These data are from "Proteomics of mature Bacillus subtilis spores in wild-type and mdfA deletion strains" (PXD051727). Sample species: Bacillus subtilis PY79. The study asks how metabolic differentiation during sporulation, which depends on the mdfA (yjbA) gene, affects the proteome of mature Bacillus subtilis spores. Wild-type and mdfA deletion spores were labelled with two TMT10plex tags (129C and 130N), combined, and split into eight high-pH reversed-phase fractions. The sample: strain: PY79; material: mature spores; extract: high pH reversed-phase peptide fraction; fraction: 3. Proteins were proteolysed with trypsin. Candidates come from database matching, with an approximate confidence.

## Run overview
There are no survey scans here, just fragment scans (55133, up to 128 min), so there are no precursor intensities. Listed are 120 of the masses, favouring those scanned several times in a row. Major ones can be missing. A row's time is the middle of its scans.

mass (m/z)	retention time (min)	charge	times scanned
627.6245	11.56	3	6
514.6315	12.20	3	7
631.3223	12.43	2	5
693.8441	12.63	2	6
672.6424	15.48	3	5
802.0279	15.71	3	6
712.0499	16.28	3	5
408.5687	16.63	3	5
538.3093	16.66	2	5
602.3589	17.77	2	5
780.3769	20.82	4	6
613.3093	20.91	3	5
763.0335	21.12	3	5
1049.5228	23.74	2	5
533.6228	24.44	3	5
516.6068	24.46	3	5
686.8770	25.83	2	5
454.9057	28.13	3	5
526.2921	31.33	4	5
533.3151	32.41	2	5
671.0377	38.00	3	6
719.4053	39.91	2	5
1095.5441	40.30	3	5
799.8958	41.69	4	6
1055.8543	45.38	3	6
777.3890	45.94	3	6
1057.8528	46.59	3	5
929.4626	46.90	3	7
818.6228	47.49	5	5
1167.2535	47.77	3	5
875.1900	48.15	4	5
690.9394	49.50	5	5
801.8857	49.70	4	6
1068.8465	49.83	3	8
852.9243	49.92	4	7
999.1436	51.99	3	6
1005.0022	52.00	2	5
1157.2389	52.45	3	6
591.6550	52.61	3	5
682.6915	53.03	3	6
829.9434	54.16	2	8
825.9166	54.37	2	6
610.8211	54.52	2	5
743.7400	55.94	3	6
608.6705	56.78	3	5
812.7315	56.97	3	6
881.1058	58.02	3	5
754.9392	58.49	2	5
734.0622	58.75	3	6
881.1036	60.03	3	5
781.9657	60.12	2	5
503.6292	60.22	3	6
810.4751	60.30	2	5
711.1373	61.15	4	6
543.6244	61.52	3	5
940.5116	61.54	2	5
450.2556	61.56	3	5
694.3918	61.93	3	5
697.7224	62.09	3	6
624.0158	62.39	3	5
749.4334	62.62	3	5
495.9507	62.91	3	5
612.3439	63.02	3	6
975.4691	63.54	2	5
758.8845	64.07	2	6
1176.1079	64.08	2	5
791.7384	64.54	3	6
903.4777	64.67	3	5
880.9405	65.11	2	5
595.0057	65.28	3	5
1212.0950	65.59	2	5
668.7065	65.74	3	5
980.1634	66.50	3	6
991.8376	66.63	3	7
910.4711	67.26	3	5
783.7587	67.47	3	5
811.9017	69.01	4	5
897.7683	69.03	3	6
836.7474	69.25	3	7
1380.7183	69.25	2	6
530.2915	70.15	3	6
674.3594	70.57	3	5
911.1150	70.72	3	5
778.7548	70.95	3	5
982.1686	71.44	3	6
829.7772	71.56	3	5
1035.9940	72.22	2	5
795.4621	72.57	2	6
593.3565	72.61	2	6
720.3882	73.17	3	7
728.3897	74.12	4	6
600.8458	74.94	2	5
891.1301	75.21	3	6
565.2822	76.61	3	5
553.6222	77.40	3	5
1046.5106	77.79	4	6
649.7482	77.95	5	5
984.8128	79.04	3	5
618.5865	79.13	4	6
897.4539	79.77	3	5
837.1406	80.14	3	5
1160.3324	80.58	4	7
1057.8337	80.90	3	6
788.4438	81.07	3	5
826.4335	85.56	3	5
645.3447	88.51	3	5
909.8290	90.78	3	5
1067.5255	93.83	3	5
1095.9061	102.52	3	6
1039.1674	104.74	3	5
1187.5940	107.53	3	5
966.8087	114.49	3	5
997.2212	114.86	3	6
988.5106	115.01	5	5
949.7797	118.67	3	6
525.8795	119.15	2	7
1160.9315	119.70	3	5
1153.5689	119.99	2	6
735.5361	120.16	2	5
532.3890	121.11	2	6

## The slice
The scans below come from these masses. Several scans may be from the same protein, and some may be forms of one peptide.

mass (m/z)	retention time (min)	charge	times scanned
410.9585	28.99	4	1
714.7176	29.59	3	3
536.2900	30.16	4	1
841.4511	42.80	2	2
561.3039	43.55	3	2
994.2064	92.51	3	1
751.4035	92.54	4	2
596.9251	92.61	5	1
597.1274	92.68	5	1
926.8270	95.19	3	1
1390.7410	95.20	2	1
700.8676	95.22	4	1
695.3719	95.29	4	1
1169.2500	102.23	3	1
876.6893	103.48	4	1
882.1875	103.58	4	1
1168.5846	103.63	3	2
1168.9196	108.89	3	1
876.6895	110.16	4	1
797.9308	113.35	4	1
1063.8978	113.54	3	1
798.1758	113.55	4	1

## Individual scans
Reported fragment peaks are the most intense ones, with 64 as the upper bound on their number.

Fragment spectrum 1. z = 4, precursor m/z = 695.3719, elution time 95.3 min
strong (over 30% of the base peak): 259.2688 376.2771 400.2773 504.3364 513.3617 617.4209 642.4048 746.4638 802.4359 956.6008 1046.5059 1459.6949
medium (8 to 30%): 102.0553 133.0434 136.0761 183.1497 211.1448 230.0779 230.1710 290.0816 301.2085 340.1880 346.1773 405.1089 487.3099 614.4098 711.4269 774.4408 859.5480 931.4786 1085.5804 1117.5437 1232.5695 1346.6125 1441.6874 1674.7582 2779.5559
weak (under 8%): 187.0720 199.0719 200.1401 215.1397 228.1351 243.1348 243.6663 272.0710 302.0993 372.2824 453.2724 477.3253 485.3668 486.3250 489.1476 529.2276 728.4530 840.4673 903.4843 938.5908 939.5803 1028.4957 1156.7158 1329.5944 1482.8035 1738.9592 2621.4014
Ion assignments:
102.0553: imm. E
133.0434: imm. C(cam)
136.0761: imm. Y
183.1497: int IP-CO
187.0720: int DA
200.1401: int NL-CO
211.1448: int IP
215.1397: int IE-CO
228.1351: int NL
230.0779: int DN
230.1710: whole tag
243.1348: int IE
272.0710: int EC[Carbamidomethyl]-H2O
290.0816: int EC[Carbamidomethyl]
301.2085: b(1)
302.0993: int DAD
340.1880: int PLE
372.2824: a(2)
376.2771: y(1)
400.2773: b(2)
405.1089: int C[Carbamidomethyl]ED
453.2724: int IPLE
485.3668: a(3)
486.3250: y(2)-H2O
487.3099: y(2)-NH3
504.3364: y(2)
513.3617: b(3)
614.4098: a(4)
617.4209: y(3)
642.4048: b(4)
728.4530: y(4)-H2O
746.4638: y(4)
774.4408: a(5)
802.4359: b(5)
859.5480: y(5)
903.4843: a(6)
931.4786: b(6)
938.5908: y(6)-H2O
939.5803: y(6)-NH3
956.6008: y(6)
1028.4957: b(7)-H2O
1046.5059: b(7)
1117.5437: b(8)
1156.7158: y(8)
1232.5695: b(9)
1329.5944: b(10)-NH3
1346.6125: b(10)
1441.6874: b(11)-H2O
1459.6949: b(11)
Ranking:
- [TMT6plex]-AVIEC[Carbamidomethyl]EDADNLYSIPLELQK[TMT6plex] (prob. 99%)

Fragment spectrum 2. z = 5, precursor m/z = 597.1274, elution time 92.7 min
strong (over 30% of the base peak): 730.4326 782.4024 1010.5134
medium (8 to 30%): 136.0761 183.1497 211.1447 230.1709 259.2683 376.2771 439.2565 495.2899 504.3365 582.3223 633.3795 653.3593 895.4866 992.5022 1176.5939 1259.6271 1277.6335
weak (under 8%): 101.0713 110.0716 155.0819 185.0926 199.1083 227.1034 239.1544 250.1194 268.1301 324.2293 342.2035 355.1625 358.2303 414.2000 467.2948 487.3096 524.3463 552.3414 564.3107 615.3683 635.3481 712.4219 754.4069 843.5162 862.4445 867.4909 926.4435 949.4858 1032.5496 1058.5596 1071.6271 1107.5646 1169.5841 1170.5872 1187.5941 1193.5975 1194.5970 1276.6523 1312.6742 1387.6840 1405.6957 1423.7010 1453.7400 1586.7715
Ion assignments:
101.0713: imm. Q
110.0716: imm. H
136.0761: imm. Y
183.1497: int PI-CO
185.0926: int PS
199.1083: int PE-CO
211.1447: int PI
227.1034: int PE
230.1709: whole tag
324.2293: int PII
342.2035: int IID
355.1625: int PEQ
358.2303: b(2)
376.2771: y(1)
414.2000: int PSTQ
439.2565: int PIID
467.2948: a(3)
487.3096: y(2)-NH3
495.2899: b(3)
504.3365: y(2)
552.3414: int PIIDL
564.3107: b(4)-H2O
582.3223: b(4)
615.3683: y(3)-H2O
633.3795: y(3)
635.3481: b(5)-H2O
653.3593: b(5)
712.4219: y(4)-H2O
730.4326: y(4)
754.4069: a(6)
782.4024: b(6)
843.5162: y(5)
867.4909: a(7)
895.4866: b(7)
992.5022: b(8)-H2O
1010.5134: b(8)
1071.6271: y(7)
1107.5646: b(9)
1176.5939: b(10)-H2O
1194.5970: b(10)
1277.6335: b(11)-H2O
1405.6957: b(12)-H2O
1423.7010: b(12)
1586.7715: b(13)
Ranking:
- [TMT6plex]-GAHSAEIDPSTQYPIIDLLPEQK[TMT6plex] at M+1 (prob. 99%)

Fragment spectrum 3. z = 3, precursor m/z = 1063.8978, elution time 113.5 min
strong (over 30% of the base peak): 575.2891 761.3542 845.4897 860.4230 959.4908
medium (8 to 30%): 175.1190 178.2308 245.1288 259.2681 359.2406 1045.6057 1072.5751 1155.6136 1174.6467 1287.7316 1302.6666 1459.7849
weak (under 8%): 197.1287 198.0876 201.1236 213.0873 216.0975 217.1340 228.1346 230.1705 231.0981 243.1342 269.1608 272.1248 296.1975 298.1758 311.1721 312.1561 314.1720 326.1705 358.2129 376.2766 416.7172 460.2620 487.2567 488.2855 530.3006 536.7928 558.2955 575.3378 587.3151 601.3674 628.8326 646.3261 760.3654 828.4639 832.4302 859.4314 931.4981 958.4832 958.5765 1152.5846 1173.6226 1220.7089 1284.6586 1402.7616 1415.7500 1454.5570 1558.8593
Ion assignments:
175.1190: y(1)
198.0876: int GGT-H2O
201.1236: int TV
213.0873: int TE-H2O
216.0975: int GGT
217.1340: int PF-CO
228.1346: int IGG
230.1705: whole tag
231.0981: int TE
243.1342: int EI
245.1288: int PF
272.1248: int VGD
298.1758: int SLP
314.1720: int DVV
358.2129: int LPF
359.2406: y(3)
460.2620: b(2)
487.2567: int PFLE
488.2855: y(4)
558.2955: int PFLEA
575.2891: b(3)
601.3674: y(5)
646.3261: b(4)
761.3542: b(5)
828.4639: y(7)-NH3
832.4302: a(6)
845.4897: y(7)
860.4230: b(6)
931.4981: a(7)
958.5765: y(8)
959.4908: b(7)
1045.6057: y(9)
1072.5751: b(8)
1155.6136: b(9)-H2O
1173.6226: b(9)
1174.6467: y(10)
1284.6586: b(10)-H2O
1287.7316: y(11)
1302.6666: b(10)
1402.7616: y(12)
1415.7500: b(11)
1459.7849: y(13)
1558.8593: y(14)
Ranking:
- [TMT6plex]-ETN[Deamidated]ADVVITEIGGTVGDIESLPFLEAIR at M+1 (prob. 90%)

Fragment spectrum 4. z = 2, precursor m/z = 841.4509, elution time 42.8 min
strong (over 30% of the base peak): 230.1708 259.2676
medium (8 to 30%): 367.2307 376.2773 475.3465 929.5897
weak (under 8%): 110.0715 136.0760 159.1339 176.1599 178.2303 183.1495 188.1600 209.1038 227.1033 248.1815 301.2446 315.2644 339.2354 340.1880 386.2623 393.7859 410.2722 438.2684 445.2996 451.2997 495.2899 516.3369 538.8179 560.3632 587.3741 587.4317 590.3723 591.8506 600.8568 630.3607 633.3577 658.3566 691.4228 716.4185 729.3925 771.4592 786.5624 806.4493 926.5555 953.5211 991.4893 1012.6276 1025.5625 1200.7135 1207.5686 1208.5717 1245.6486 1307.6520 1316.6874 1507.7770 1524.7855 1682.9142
Ion assignments:
110.0715: imm. H
136.0760: imm. Y
230.1708: whole tag
339.2354: a(1)
367.2307: b(1)
376.2773: y(1)
410.2722: a(2)
438.2684: b(2)
475.3465: y(2)
495.2899: b(3)
590.3723: y(3)
630.3607: a(4)
658.3566: b(4)
691.4228: y(4)
729.3925: b(5)
806.4493: y(5)
953.5211: y(6)
991.4893: b(7)
1207.5686: b(9)
1208.5717: b(9) isotope
Ranking:
- [TMT6plex]-HAGYAFDTDVK[TMT6plex] (prob. 99%)

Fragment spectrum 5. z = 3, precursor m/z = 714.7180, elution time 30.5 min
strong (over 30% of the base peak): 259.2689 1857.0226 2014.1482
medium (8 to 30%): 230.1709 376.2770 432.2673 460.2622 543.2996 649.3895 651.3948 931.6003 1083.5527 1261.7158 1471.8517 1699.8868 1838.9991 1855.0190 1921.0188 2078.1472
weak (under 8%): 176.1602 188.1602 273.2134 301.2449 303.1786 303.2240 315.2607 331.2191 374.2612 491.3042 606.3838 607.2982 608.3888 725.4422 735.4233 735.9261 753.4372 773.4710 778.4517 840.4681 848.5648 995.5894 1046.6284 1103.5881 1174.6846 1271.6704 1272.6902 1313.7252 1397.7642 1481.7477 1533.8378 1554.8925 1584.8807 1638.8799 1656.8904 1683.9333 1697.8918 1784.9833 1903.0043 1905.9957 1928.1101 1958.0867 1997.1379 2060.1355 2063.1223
Ion assignments:
230.1709: whole tag
303.2240: a(1)
331.2191: b(1)
376.2770: y(1)
432.2673: a(2)
460.2622: b(2)
491.3042: y(2)
543.2996: b(3)-CH4SO
607.2982: b(3)
753.4372: b(5)-CH4SO
840.4681: b(6)-CH4SO
848.5648: y(3)
931.6003: y(4)-CH4SO
1046.6284: y(5)-CH4SO
1083.5527: b(8)-CH4SO
1174.6846: y(6)-CH4SO
1261.7158: y(7)-CH4SO
1471.8517: y(9)-CH4SO
Ranking:
- [TMT6plex]-TEM[Oxidation]PISQDM[Oxidation]K[TMT6plex]DK[TMT6plex] (prob. 90%)

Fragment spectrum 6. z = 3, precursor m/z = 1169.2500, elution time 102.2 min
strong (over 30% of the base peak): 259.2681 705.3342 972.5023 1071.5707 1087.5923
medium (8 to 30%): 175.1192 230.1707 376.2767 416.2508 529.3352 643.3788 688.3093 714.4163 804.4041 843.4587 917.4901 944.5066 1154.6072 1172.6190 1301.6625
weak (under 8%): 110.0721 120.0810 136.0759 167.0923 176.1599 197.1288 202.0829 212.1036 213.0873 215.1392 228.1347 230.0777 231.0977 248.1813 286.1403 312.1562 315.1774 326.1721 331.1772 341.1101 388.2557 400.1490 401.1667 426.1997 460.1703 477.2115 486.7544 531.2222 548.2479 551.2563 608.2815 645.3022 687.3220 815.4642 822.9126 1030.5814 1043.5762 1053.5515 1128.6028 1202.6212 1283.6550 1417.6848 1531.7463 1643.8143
Ion assignments:
120.0810: imm. F
175.1192: y(1)
197.1288: int VP
202.0829: int NN[Deamidated]-CO
212.1036: int PGG
213.0873: int TE-H2O
215.1392: int LT
228.1347: int IN
230.0777: int NN[Deamidated]
230.1707: whole tag
231.0977: int TE
286.1403: int DGI
388.2557: a(1)
416.2508: b(1)
460.1703: int TENN[Deamidated]
477.2115: y(4)-NH3
529.3352: b(2)
531.2222: int PGGFGD
551.2563: y(5)
608.2815: y(6)
643.3788: b(3)
687.3220: y(7)-H2O
688.3093: y(7)-NH3
705.3342: y(7)
714.4163: b(4)
804.4041: y(8)
815.4642: a(5)
822.9126: y(17)-NH3++
843.4587: b(5)
917.4901: y(9)
944.5066: a(6)
972.5023: b(6)
1043.5762: a(7)
1053.5515: b(7)-H2O
1071.5707: b(7)
1087.5923: y(11)
1154.6072: b(8)-H2O
1172.6190: b(8)
1202.6212: y(12)
1283.6550: b(9)-H2O
1301.6625: b(9)
1531.7463: y(16)-NH3
1643.8143: b(12)
Ranking:
- [TMT6plex]-WINAEEVTENN[Deamidated]IAELTSGTDGIIVPGGFGDR at M+1 (prob. 55%)
- [TMT6plex]-WINAEEVTEN[Deamidated]NIAELTSGTDGIIVPGGFGDR at M+1 (prob. 35%)

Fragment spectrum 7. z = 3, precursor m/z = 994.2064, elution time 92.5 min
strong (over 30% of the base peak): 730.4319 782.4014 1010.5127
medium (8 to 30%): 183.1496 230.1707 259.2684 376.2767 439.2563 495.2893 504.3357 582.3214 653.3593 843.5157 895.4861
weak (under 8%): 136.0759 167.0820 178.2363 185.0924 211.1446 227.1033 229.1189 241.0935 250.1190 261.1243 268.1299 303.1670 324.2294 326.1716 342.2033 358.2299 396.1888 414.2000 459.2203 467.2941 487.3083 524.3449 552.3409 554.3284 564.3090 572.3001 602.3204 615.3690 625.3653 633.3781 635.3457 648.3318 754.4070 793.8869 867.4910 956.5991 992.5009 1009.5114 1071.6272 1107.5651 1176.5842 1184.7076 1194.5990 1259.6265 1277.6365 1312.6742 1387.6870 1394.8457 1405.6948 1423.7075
Ion assignments:
136.0759: imm. Y
167.0820: int PS-H2O
183.1496: int PI-CO
185.0924: int PS
211.1446: int PI
227.1033: int PE
229.1189: int ID
230.1707: whole tag
261.1243: int YP
324.2294: int PII
326.1716: int IDP
342.2033: int IID
358.2299: b(2)
376.2767: y(1)
414.2000: int PSTQ
439.2563: int PIID
467.2941: a(3)
487.3083: y(2)-NH3
495.2893: b(3)
504.3357: y(2)
552.3409: int PIIDL
554.3284: a(4)
564.3090: b(4)-H2O
582.3214: b(4)
615.3690: y(3)-H2O
625.3653: a(5)
633.3781: y(3)
635.3457: b(5)-H2O
648.3318: b(11)++
653.3593: b(5)
730.4319: y(4)
754.4070: a(6)
782.4014: b(6)
793.8869: b(13)++
843.5157: y(5)
867.4910: a(7)
895.4861: b(7)
956.5991: y(6)
992.5009: b(8)-H2O
1010.5127: b(8)
1071.6272: y(7)
1107.5651: b(9)
1176.5842: b(10)-H2O
1184.7076: y(8)
1194.5990: b(10)
1277.6365: b(11)-H2O
1394.8457: y(10)
1405.6948: b(12)-H2O
1423.7075: b(12)
Ranking:
- [TMT6plex]-GAHSAEIDPSTQYPIIDLLPEQK[TMT6plex] (prob. 99%)

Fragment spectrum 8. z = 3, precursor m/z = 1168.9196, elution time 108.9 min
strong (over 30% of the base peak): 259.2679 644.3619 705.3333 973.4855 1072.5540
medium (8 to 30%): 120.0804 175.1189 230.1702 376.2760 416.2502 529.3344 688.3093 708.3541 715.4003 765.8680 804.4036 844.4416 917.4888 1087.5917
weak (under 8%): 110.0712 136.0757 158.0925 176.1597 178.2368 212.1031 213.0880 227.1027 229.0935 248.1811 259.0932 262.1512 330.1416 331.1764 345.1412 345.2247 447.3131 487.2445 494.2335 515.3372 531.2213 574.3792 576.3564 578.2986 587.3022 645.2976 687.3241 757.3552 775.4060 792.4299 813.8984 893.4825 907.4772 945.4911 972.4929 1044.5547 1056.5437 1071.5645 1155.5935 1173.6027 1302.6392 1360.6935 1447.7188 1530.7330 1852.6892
Ion assignments:
120.0804: imm. F
158.0925: y(1)-NH3
175.1189: y(1)
212.1031: int PGG
229.0935: int NN
230.1702: whole tag
259.0932: int EE
330.1416: y(3)-NH3
345.1412: int TEN
416.2502: b(1)
494.2335: y(4)
529.3344: b(2)
531.2213: int PGGFGD
644.3619: b(3)
687.3241: y(7)-H2O
688.3093: y(7)-NH3
705.3333: y(7)
715.4003: b(4)
804.4036: y(8)
844.4416: b(5)
917.4888: y(9)
945.4911: a(6)
973.4855: b(6)
1044.5547: a(7)
1072.5540: b(7)
1087.5917: y(11)
1155.5935: b(8)-H2O
1173.6027: b(8)
1302.6392: b(9)
1360.6935: y(14)
1447.7188: y(15)
1530.7330: b(11)
Ranking:
- [TMT6plex]-WIN[Deamidated]AEEVTENNIAELTSGTDGIIVPGGFGDR (prob. 99%)

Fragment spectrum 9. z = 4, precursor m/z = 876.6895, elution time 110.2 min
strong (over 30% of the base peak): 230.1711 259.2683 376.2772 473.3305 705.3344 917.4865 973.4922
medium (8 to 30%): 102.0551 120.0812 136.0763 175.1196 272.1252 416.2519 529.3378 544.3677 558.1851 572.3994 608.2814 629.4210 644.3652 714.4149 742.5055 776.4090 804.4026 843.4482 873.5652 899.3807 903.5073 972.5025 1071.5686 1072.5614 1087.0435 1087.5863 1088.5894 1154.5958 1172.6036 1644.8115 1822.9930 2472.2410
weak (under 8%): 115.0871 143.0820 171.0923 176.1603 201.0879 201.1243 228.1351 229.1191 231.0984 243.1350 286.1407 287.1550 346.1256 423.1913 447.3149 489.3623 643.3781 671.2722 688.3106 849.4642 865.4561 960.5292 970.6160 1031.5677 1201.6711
Relative to scan 8, this peptide measures about 1.01 Da lighter. Shared peaks include that scan's b(1), b(2), y(1), y(7), y(8), y(9) and y(11). Shifted by that mass: that scan's b(7) to 1071.5686.
Ion assignments:
102.0551: imm. E
120.0812: imm. F
175.1196: y(1)
230.1711: whole tag
286.1407: int DGI
416.2519: b(1)
529.3378: b(2)
608.2814: y(6)
643.3781: b(3)
688.3106: y(7)-NH3
705.3344: y(7)
714.4149: b(4)
804.4026: y(8)
917.4865: y(9)
972.5025: b(6)
1071.5686: b(7)
1087.5863: y(11)
1088.5894: y(11) isotope
Ranking:
- [TMT6plex]-WINAEEVTENNIAELTSGTDGIIVPGGFGDR (prob. 90%)

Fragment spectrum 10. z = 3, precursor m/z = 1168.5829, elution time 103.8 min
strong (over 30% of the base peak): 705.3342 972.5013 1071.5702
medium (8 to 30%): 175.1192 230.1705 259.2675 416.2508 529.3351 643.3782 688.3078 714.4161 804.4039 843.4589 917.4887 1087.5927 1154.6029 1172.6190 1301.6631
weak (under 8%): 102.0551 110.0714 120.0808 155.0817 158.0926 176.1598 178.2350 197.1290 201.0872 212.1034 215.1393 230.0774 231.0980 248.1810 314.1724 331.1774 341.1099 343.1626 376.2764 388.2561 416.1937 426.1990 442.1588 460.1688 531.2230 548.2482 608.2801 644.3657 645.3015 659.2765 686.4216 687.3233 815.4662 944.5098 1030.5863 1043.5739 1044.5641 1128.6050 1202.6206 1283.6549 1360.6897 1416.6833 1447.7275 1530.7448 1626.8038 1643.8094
The same neutral mass as scan 9, in a different charge state, but 6 min earlier. The peaks in common include that scan's b(6), b(7), y(1), y(6), y(7), y(8), y(9) and y(11).
Ion assignments:
102.0551: imm. E
120.0808: imm. F
155.0817: int PG
158.0926: y(1)-NH3
175.1192: y(1)
197.1290: int VP
201.0872: int AE
212.1034: int PGG
215.1393: int LT
230.1705: whole tag
231.0980: int TE
314.1724: int IAE
388.2561: a(1)
416.1937: int PGGFG
416.2508: b(1)
529.3351: b(2)
531.2230: int PGGFGD
608.2801: y(6)
643.3782: b(3)
686.4216: a(4)
687.3233: y(7)-H2O
688.3078: y(7)-NH3
705.3342: y(7)
714.4161: b(4)
804.4039: y(8)
815.4662: a(5)
843.4589: b(5)
917.4887: y(9)
944.5098: a(6)
972.5013: b(6)
1043.5739: a(7)
1071.5702: b(7)
1087.5927: y(11)
1154.6029: b(8)-H2O
1172.6190: b(8)
1202.6206: y(12)
1283.6549: b(9)-H2O
1301.6631: b(9)
1360.6897: y(14)
1447.7275: y(15)
Ranking:
- [TMT6plex]-WINAEEVTENNIAELTSGTDGIIVPGGFGDR (prob. 99%)

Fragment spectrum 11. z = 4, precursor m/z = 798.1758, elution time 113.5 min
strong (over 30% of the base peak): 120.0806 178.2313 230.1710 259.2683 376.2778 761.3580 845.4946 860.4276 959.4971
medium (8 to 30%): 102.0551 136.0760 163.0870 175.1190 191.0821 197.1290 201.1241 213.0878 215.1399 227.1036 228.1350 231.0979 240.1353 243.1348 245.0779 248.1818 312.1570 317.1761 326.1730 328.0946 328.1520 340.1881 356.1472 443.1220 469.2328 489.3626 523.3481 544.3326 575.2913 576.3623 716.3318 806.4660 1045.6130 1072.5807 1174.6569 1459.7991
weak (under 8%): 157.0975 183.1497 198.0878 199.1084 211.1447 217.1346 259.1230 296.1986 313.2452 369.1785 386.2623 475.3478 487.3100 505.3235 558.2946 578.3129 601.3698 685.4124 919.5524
Ion assignments:
102.0551: imm. E
120.0806: imm. F
175.1190: y(1)
228.1350: int IGG
230.1710: whole tag
558.2946: int PFLEA
575.2913: b(3)
601.3698: y(5)
761.3580: b(5)
845.4946: y(7)
860.4276: b(6)
959.4971: b(7)
1045.6130: y(9)
1072.5807: b(8)
1174.6569: y(10)
1459.7991: y(13)
Ranking:
- [TMT6plex]-ETN[Deamidated]ADVVITEIGGTVGDIESLPFLEAIR at M+1 (prob. 75%)
- something unlisted (prob. 25%)

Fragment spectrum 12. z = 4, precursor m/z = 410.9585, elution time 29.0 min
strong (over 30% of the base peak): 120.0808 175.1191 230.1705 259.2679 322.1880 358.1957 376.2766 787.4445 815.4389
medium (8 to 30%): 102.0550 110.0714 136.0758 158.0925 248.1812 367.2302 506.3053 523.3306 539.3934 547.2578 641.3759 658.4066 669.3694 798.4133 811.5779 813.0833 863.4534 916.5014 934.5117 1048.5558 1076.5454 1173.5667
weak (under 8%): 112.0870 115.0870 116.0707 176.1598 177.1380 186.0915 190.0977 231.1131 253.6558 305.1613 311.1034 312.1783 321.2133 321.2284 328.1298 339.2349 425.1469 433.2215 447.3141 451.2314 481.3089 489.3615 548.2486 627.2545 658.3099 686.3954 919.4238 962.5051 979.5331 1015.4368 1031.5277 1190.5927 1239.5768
Ion assignments:
102.0550: imm. E
110.0714: imm. H
112.0870: imm. R-NH3
120.0808: imm. F
136.0758: imm. Y
158.0925: y(1)-NH3
175.1191: y(1)
230.1705: whole tag
253.6558: b(2)-NH3++
305.1613: y(2)-NH3
322.1880: y(2)
339.2349: a(1)
367.2302: b(1)
433.2215: y(3)-H2O
451.2314: y(3)
506.3053: b(2)-NH3
523.3306: b(2)
547.2578: y(4)-H2O
548.2486: y(4)-NH3
658.4066: a(3)
669.3694: b(3)-NH3
686.3954: b(3)
787.4445: a(4)
798.4133: b(4)-NH3
815.4389: b(4)
934.5117: a(5)
962.5051: b(5)
1048.5558: a(6)
1076.5454: b(6)
1173.5667: b(7)-NH3
1190.5927: b(7)
Ranking:
- [TMT6plex]-HRYEFNNEFR (prob. 99%)

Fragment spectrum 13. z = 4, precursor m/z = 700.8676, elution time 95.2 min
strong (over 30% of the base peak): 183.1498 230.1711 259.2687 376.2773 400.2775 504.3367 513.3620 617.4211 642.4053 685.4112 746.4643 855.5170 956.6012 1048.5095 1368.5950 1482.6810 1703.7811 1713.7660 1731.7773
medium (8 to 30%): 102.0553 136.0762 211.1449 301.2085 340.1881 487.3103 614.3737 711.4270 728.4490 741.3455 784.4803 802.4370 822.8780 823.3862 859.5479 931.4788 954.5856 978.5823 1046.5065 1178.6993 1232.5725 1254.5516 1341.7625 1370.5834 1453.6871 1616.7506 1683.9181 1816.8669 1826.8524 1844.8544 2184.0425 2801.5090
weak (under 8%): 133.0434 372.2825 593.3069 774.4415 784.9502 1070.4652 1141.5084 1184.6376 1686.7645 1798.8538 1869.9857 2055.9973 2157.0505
Ion assignments: none made
Ranking: none found

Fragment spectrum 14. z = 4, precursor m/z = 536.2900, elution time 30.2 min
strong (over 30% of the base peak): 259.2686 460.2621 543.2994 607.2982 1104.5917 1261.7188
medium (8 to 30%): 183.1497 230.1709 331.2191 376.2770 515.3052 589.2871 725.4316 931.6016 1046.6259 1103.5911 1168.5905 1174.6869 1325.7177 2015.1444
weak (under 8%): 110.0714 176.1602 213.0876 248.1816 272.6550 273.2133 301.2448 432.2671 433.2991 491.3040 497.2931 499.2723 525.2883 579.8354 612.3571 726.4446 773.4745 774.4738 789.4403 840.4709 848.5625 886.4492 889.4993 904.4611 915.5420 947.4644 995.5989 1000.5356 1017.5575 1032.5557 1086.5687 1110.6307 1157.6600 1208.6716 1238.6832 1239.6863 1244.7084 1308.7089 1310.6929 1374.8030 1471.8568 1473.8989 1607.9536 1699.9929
The same neutral mass as scan 5, in a different charge state and at about the same time. Recurring here: that scan's b(1), b(2), b(3), y(1), y(2) and y(3).
Ion assignments:
230.1709: whole tag
331.2191: b(1)
376.2770: y(1)
432.2671: a(2)
460.2621: b(2)
491.3040: y(2)
543.2994: b(3)-CH4SO
589.2871: b(3)-H2O
607.2982: b(3)
840.4709: b(6)-CH4SO
848.5625: y(3)
886.4492: b(6)-H2O
904.4611: b(6)
931.6016: y(4)-CH4SO
995.5989: y(4)
1046.6259: y(5)-CH4SO
1110.6307: y(5)
1174.6869: y(6)-CH4SO
1238.6832: y(6)
1239.6863: y(6) isotope
1261.7188: y(7)-CH4SO
1325.7177: y(7)
1374.8030: y(8)-CH4SO
1471.8568: y(9)-CH4SO
Ranking:
- [TMT6plex]-TEM[Oxidation]PISQDM[Oxidation]K[TMT6plex]DK[TMT6plex] (prob. 99%)

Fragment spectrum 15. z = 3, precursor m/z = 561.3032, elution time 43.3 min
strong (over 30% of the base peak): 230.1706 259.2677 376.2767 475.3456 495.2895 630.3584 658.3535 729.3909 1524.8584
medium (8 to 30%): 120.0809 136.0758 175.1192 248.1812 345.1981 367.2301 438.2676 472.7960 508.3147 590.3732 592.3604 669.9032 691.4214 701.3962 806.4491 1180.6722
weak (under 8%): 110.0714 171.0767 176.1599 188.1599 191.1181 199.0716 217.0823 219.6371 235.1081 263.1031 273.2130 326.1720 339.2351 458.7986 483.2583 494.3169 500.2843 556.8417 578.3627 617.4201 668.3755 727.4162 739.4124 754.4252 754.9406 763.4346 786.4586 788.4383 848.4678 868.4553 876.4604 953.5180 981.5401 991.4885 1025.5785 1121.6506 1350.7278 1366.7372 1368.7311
The same neutral mass as scan 4, in a different charge state. Shared peaks include scan 4's b(5), b(7), y(1), y(2), y(3), y(4), y(5) and y(6).
Ion assignments:
110.0714: imm. H
120.0809: imm. F
136.0758: imm. Y
199.0716: int DT-H2O
217.0823: int DT
219.6371: b(2)++
230.1706: whole tag
235.1081: int YA
263.1031: int FD
339.2351: a(1)
367.2301: b(1)
376.2767: y(1)
438.2676: b(2)
475.3456: y(2)
495.2895: b(3)
590.3732: y(3)
630.3584: a(4)
658.3535: b(4)
691.4214: y(4)
701.3962: a(5)
729.3909: b(5)
788.4383: y(5)-H2O
806.4491: y(5)
848.4678: a(6)
876.4604: b(6)
953.5180: y(6)
991.4885: b(7)
Ranking:
- [TMT6plex]-HAGYAFDTDVK[TMT6plex] (prob. 99%)

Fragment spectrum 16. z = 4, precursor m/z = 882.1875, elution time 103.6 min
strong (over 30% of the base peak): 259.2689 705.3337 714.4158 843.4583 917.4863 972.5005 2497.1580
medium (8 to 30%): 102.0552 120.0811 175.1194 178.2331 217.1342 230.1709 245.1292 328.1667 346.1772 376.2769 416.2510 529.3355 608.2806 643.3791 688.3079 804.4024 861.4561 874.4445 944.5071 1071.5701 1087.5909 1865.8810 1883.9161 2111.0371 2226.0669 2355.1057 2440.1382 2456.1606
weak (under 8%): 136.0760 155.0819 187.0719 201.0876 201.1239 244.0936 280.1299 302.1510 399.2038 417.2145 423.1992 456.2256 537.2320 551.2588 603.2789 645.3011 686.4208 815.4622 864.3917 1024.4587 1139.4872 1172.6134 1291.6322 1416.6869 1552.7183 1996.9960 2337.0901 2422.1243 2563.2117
Compared with scan 9, this peptide measures about 21.99 Da heavier. Shared peaks include scan 9's b(6), b(7), y(1), y(6), y(7), y(8), y(9) and y(11).
Ion assignments:
102.0552: imm. E
120.0811: imm. F
155.0819: int PG
175.1194: y(1)
201.0876: int AE
201.1239: int VT
230.1709: whole tag
244.0936: int EN
416.2510: b(1)
529.3355: b(2)
551.2588: y(5)
608.2806: y(6)
643.3791: b(3)
686.4208: a(4)
688.3079: y(7)-NH3
705.3337: y(7)
714.4158: b(4)
804.4024: y(8)
815.4622: a(5)
843.4583: b(5)
917.4863: y(9)
944.5071: a(6)
972.5005: b(6)
1071.5701: b(7)
1087.5909: y(11)
1172.6134: b(8)
1883.9161: y(19)
1996.9960: y(20)
2111.0371: y(21)
2337.0901: y(23)-NH3
2422.1243: b(20)-NH3
Ranking:
- [TMT6plex]-WINAEEVTENNIAELTSGTDGIIVPGGFGDR and a sodium ion in place of a proton (+21.982 Da), position not fixed by the fragments (prob. 90%)

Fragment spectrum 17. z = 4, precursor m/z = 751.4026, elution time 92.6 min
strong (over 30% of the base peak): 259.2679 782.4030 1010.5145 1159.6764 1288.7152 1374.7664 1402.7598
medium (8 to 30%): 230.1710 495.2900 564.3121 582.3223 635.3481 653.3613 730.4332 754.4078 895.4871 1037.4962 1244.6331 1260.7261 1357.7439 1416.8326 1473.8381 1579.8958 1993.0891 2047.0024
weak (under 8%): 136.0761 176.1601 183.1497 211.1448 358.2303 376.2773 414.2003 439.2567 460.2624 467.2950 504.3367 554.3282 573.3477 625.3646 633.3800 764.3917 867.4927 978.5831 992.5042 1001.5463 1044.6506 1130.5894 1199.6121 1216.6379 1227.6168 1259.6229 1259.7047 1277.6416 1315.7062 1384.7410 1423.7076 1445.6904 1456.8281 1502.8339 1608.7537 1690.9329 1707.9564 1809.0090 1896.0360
Compared with scan 7, the neutral mass is about 21.98 Da heavier. Recurring here: that scan's b(6), b(7), b(8), b(12), y(1), y(2), y(3) and y(4). Moved by the same mass: that scan's y(10) to 1416.8326.
Ion assignments:
136.0761: imm. Y
183.1497: int PI-CO
211.1448: int PI
230.1710: whole tag
358.2303: b(2)
376.2773: y(1)
414.2003: int PSTQ
467.2950: a(3)
495.2900: b(3)
504.3367: y(2)
554.3282: a(4)
564.3121: b(4)-H2O
582.3223: b(4)
625.3646: a(5)
633.3800: y(3)
635.3481: b(5)-H2O
653.3613: b(5)
730.4332: y(4)
754.4078: a(6)
764.3917: b(6)-H2O
782.4030: b(6)
867.4927: a(7)
895.4871: b(7)
992.5042: b(8)-H2O
1010.5145: b(8)
1277.6416: b(11)-H2O
1416.8326: y(10)
1423.7076: b(12)
1579.8958: y(11)
1690.9329: y(12)-NH3
1707.9564: y(12)
1809.0090: y(13)
1896.0360: y(14)
1993.0891: y(15)
2047.0024: b(17)
Ranking:
- [TMT6plex]-GAHSAEIDPSTQYPIIDLLPEQK[TMT6plex], carrying a sodium ion in place of a proton (+21.982 Da) at an undetermined site (prob. 90%)

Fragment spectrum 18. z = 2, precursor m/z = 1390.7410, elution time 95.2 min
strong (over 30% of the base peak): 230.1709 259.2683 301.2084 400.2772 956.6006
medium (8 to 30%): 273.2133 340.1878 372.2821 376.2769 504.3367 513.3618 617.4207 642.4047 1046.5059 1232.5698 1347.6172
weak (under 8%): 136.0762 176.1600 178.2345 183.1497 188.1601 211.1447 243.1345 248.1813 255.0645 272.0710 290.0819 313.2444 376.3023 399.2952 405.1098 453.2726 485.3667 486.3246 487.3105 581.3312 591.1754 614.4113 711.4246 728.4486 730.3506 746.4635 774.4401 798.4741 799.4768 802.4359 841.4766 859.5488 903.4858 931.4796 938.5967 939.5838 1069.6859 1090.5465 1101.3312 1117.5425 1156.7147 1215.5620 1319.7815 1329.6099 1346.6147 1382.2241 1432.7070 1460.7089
Ion assignments:
136.0762: imm. Y
183.1497: int IP-CO
211.1447: int IP
230.1709: whole tag
243.1345: int IE
272.0710: int EC[Carbamidomethyl]-H2O
273.2133: a(1)
290.0819: int EC[Carbamidomethyl]
301.2084: b(1)
340.1878: int PLE
372.2821: a(2)
376.2769: y(1)
400.2772: b(2)
405.1098: int C[Carbamidomethyl]ED
453.2726: int IPLE
485.3667: a(3)
486.3246: y(2)-H2O
487.3105: y(2)-NH3
504.3367: y(2)
513.3618: b(3)
581.3312: int PLELQ
614.4113: a(4)
617.4207: y(3)
642.4047: b(4)
728.4486: y(4)-H2O
746.4635: y(4)
774.4401: a(5)
802.4359: b(5)
859.5488: y(5)
903.4858: a(6)
931.4796: b(6)
938.5967: y(6)-H2O
956.6006: y(6)
1046.5059: b(7)
1069.6859: y(7)
1117.5425: b(8)
1156.7147: y(8)
1232.5698: b(9)
1319.7815: y(9)
1346.6147: b(10)
1347.6172: b(10) isotope
Ranking:
- [TMT6plex]-AVIEC[Carbamidomethyl]EDADNLYSIPLELQK[TMT6plex] at M+2 (prob. 99%)

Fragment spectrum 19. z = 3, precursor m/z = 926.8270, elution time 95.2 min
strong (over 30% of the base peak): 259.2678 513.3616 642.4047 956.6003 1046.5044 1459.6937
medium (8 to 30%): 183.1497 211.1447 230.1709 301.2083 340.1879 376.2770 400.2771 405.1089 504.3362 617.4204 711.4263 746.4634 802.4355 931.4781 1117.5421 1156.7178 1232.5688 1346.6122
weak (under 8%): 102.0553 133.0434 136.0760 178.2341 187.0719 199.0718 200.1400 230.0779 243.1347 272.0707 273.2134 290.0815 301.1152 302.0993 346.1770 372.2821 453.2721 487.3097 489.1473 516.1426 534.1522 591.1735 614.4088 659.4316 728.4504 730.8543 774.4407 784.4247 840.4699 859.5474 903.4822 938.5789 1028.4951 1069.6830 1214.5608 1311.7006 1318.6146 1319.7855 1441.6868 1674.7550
The same neutral mass as scan 1, at another charge and at about the same time. The peaks in common include that scan's b(11), y(1), y(2), y(3), y(4), y(5), y(6) and y(8).
Ion assignments:
102.0553: imm. E
133.0434: imm. C(cam)
136.0760: imm. Y
183.1497: int IP-CO
187.0719: int DA
211.1447: int IP
230.0779: int DN
230.1709: whole tag
243.1347: int IE
272.0707: int EC[Carbamidomethyl]-H2O
273.2134: a(1)
290.0815: int EC[Carbamidomethyl]
301.1152: int ADN
301.2083: b(1)
302.0993: int DAD
340.1879: int PLE
372.2821: a(2)
376.2770: y(1)
400.2771: b(2)
405.1089: int C[Carbamidomethyl]ED
453.2721: int IPLE
487.3097: y(2)-NH3
504.3362: y(2)
513.3616: b(3)
534.1522: int EC[Carbamidomethyl]ED
614.4088: a(4)
617.4204: y(3)
642.4047: b(4)
728.4504: y(4)-H2O
746.4634: y(4)
774.4407: a(5)
784.4247: b(5)-H2O
802.4355: b(5)
859.5474: y(5)
903.4822: a(6)
931.4781: b(6)
956.6003: y(6)
1028.4951: b(7)-H2O
1046.5044: b(7)
1069.6830: y(7)
1117.5421: b(8)
1156.7178: y(8)
1214.5608: b(9)-H2O
1232.5688: b(9)
1318.6146: a(10)
1319.7855: y(9)
1346.6122: b(10)
1441.6868: b(11)-H2O
1459.6937: b(11)
Ranking:
- [TMT6plex]-AVIEC[Carbamidomethyl]EDADNLYSIPLELQK[TMT6plex] (prob. 99%)

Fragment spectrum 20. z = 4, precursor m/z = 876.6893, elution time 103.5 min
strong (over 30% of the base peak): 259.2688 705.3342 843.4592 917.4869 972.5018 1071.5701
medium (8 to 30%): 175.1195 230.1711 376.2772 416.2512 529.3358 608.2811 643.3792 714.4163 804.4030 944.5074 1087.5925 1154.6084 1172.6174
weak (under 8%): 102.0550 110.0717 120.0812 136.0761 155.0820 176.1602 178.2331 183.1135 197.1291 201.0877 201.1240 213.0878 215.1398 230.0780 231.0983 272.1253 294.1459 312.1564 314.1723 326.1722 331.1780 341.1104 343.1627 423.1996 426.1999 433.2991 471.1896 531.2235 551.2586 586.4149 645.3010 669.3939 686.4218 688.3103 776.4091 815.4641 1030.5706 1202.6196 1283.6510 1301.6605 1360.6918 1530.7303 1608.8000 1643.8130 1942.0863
Same precursor as scan 9, but 7 min earlier. Recurring here: scan 9's b(6), b(7), y(1), y(6), y(7), y(8), y(9) and y(11).
Ion assignments:
102.0550: imm. E
120.0812: imm. F
155.0820: int PG
175.1195: y(1)
183.1135: int VT-H2O
197.1291: int VP
201.0877: int AE
201.1240: int VT
213.0878: int TE-H2O
215.1398: int LT
230.1711: whole tag
231.0983: int TE
314.1723: int IAE
416.2512: b(1)
529.3358: b(2)
531.2235: int PGGFGD
551.2586: y(5)
608.2811: y(6)
643.3792: b(3)
686.4218: a(4)
688.3103: y(7)-NH3
705.3342: y(7)
714.4163: b(4)
804.4030: y(8)
815.4641: a(5)
843.4592: b(5)
917.4869: y(9)
944.5074: a(6)
972.5018: b(6)
1030.5706: y(10)
1071.5701: b(7)
1087.5925: y(11)
1154.6084: b(8)-H2O
1172.6174: b(8)
1202.6196: y(12)
1283.6510: b(9)-H2O
1301.6605: b(9)
1360.6918: y(14)
Ranking:
- [TMT6plex]-WINAEEVTENNIAELTSGTDGIIVPGGFGDR (prob. 99%)

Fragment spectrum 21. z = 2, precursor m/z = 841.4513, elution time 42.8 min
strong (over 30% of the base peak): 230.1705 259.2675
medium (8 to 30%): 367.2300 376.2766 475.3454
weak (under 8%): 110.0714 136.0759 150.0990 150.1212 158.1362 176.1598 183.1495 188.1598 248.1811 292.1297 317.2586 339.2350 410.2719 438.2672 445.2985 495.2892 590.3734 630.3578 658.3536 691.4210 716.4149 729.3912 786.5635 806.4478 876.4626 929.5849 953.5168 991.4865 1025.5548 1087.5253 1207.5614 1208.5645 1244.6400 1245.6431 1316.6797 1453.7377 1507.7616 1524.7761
Same neutral mass as scan 15, at another charge. Shared peaks include scan 15's b(6), b(7), y(1), y(2), y(3), y(4), y(5) and y(6).
Ion assignments:
110.0714: imm. H
136.0759: imm. Y
230.1705: whole tag
292.1297: int AGY
339.2350: a(1)
367.2300: b(1)
376.2766: y(1)
410.2719: a(2)
438.2672: b(2)
475.3454: y(2)
495.2892: b(3)
590.3734: y(3)
630.3578: a(4)
658.3536: b(4)
691.4210: y(4)
729.3912: b(5)
806.4478: y(5)
876.4626: b(6)
953.5168: y(6)
991.4865: b(7)
1207.5614: b(9)
1208.5645: b(9) isotope
1244.6400: y(9)
1245.6431: y(9) isotope
Ranking:
- [TMT6plex]-HAGYAFDTDVK[TMT6plex] (prob. 99%)

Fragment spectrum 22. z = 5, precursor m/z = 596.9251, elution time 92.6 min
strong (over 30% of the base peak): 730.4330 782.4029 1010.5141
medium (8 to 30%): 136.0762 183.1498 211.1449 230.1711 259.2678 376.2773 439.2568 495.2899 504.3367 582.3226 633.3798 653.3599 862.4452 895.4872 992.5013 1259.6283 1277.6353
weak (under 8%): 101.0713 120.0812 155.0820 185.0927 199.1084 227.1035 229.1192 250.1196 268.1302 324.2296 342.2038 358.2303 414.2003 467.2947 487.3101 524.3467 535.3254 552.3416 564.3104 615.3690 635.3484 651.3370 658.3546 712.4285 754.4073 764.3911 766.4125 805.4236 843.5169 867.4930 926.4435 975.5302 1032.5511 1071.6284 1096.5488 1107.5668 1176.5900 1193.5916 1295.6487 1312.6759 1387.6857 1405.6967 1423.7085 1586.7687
Same neutral mass as scan 7, in a different charge state and at about the same time. Shared peaks include that scan's b(9), b(12), y(1), y(2), y(3), y(4), y(5) and y(7).
Ion assignments:
101.0713: imm. Q
136.0762: imm. Y
183.1498: int PI-CO
185.0927: int PS
199.1084: int PE-CO
211.1449: int PI
227.1035: int PE
229.1192: int ID
230.1711: whole tag
324.2296: int PII
342.2038: int IID
358.2303: b(2)
376.2773: y(1)
414.2003: int PSTQ
439.2568: int PIID
467.2947: a(3)
487.3101: y(2)-NH3
495.2899: b(3)
504.3367: y(2)
552.3416: int PIIDL
564.3104: b(4)-H2O
582.3226: b(4)
615.3690: y(3)-H2O
633.3798: y(3)
635.3484: b(5)-H2O
653.3599: b(5)
712.4285: y(4)-H2O
730.4330: y(4)
754.4073: a(6)
764.3911: b(6)-H2O
782.4029: b(6)
843.5169: y(5)
867.4930: a(7)
895.4872: b(7)
992.5013: b(8)-H2O
1010.5141: b(8)
1071.6284: y(7)
1107.5668: b(9)
1176.5900: b(10)-H2O
1277.6353: b(11)-H2O
1295.6487: b(11)
1405.6967: b(12)-H2O
1423.7085: b(12)
1586.7687: b(13)
Ranking:
- [TMT6plex]-GAHSAEIDPSTQYPIIDLLPEQK[TMT6plex] (prob. 99%)

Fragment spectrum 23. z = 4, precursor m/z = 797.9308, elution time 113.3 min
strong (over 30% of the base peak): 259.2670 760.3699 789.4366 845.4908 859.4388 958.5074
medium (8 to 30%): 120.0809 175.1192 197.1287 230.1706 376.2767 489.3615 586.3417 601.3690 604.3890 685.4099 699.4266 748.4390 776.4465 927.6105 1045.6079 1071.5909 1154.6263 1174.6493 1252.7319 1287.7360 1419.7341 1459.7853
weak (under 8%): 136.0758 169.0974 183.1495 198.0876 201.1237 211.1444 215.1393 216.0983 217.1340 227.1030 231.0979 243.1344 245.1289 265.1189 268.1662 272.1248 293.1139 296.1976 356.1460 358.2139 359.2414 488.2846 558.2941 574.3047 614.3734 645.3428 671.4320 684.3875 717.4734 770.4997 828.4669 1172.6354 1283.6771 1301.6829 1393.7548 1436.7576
Ion assignments:
120.0809: imm. F
175.1192: y(1)
183.1495: int LP-CO
197.1287: int IT-H2O
198.0876: int TN-H2O
201.1237: int TV
211.1444: int LP
215.1393: int IT
216.0983: int TN
217.1340: int PF-CO
230.1706: whole tag
231.0979: int TE
243.1344: int EI
245.1289: int PF
272.1248: int VGD
358.2139: int LPF
359.2414: y(3)
488.2846: y(4)
558.2941: int PFLEA
574.3047: b(3)
601.3690: y(5)
645.3428: b(4)
748.4390: y(6)
760.3699: b(5)
828.4669: y(7)-NH3
845.4908: y(7)
859.4388: b(6)
958.5074: b(7)
1045.6079: y(9)
1071.5909: b(8)
1154.6263: b(9)-H2O
1172.6354: b(9)
1174.6493: y(10)
1283.6771: b(10)-H2O
1287.7360: y(11)
1301.6829: b(10)
1459.7853: y(13)
Ranking:
- [TMT6plex]-ETNADVVITEIGGTVGDIESLPFLEAIR at M+1 (prob. 99%)

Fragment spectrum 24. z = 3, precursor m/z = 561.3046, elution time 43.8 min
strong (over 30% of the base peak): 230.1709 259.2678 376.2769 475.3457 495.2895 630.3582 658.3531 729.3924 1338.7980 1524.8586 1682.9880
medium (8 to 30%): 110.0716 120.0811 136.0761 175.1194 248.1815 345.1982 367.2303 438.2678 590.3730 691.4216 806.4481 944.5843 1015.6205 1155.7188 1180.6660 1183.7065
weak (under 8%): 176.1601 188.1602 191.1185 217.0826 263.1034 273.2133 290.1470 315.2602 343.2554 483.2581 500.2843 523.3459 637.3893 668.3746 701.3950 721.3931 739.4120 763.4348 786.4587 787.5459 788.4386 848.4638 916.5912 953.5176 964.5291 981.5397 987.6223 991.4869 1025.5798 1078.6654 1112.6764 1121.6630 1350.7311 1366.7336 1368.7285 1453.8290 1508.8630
Same neutral mass as scan 21, in a different charge state. The peaks in common include that scan's b(5), b(7), y(1), y(2), y(3), y(4), y(5) and y(6).
Ion assignments:
110.0716: imm. H
120.0811: imm. F
136.0761: imm. Y
230.1709: whole tag
367.2303: b(1)
376.2769: y(1)
438.2678: b(2)
475.3457: y(2)
495.2895: b(3)
590.3730: y(3)
630.3582: a(4)
658.3531: b(4)
691.4216: y(4)
701.3950: a(5)
729.3924: b(5)
788.4386: y(5)-H2O
806.4481: y(5)
953.5176: y(6)
991.4869: b(7)
Ranking:
- [TMT6plex]-HAGYAFDTDVK[TMT6plex] (prob. 99%)

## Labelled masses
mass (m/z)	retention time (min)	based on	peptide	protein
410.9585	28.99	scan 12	[TMT6plex]-HRYEFNNEFR	pyrG
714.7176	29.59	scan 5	[TMT6plex]-TEM[Oxidation]PISQDM[Oxidation]K[TMT6plex]DK[TMT6plex]	pyrG
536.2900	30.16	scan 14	[TMT6plex]-TEM[Oxidation]PISQDM[Oxidation]K[TMT6plex]DK[TMT6plex]	pyrG
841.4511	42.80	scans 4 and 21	[TMT6plex]-HAGYAFDTDVK[TMT6plex]	pyrG
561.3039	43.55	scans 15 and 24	[TMT6plex]-HAGYAFDTDVK[TMT6plex]	pyrG
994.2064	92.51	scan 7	[TMT6plex]-GAHSAEIDPSTQYPIIDLLPEQK[TMT6plex]	pyrG
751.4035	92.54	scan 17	[TMT6plex]-GAHSAEIDPSTQYPIIDLLPEQK[TMT6plex] with a sodium ion in place of a proton (+21.982 Da) (unlocalised)	pyrG
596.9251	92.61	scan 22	[TMT6plex]-GAHSAEIDPSTQYPIIDLLPEQK[TMT6plex]	pyrG
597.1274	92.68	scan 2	[TMT6plex]-GAHSAEIDPSTQYPIIDLLPEQK[TMT6plex] at M+1	pyrG
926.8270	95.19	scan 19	[TMT6plex]-AVIEC[Carbamidomethyl]EDADNLYSIPLELQK[TMT6plex]	pyrG
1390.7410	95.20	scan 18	[TMT6plex]-AVIEC[Carbamidomethyl]EDADNLYSIPLELQK[TMT6plex] at M+2	pyrG
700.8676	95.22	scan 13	unknown	-
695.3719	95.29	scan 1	[TMT6plex]-AVIEC[Carbamidomethyl]EDADNLYSIPLELQK[TMT6plex]	pyrG
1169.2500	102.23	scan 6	[TMT6plex]-WINAEEVTENN[Deamidated]IAELTSGTDGIIVPGGFGDR at M+1 (uncertain)	pyrG
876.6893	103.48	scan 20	[TMT6plex]-WINAEEVTENNIAELTSGTDGIIVPGGFGDR	pyrG
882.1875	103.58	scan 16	[TMT6plex]-WINAEEVTENNIAELTSGTDGIIVPGGFGDR plus a sodium ion in place of a proton (+21.982 Da), site not determined	pyrG
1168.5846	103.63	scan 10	[TMT6plex]-WINAEEVTENNIAELTSGTDGIIVPGGFGDR	pyrG
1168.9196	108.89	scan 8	[TMT6plex]-WIN[Deamidated]AEEVTENNIAELTSGTDGIIVPGGFGDR	pyrG
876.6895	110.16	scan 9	[TMT6plex]-WINAEEVTENNIAELTSGTDGIIVPGGFGDR	pyrG
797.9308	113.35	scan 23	[TMT6plex]-ETNADVVITEIGGTVGDIESLPFLEAIR at M+1	pyrG
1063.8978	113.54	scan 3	[TMT6plex]-ETN[Deamidated]ADVVITEIGGTVGDIESLPFLEAIR at M+1	pyrG
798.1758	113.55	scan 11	[TMT6plex]-ETN[Deamidated]ADVVITEIGGTVGDIESLPFLEAIR at M+1 (uncertain)	pyrG, if the peptide is right

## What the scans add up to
- Scans 1, 2, 3, 4, 5, 6, 7, 8, 9, 10, 12, 14, 15, 16, 17, 18, 19, 20, 21, 22, 23 and 24: 7 peptides of CTP synthase (pyrG, P13242). These scans cover residues 132-159, 213-224, 235-254, 315-325, 328-358, 400-422 and 461-470 of its 535 residues. Scan 11 may belong here too.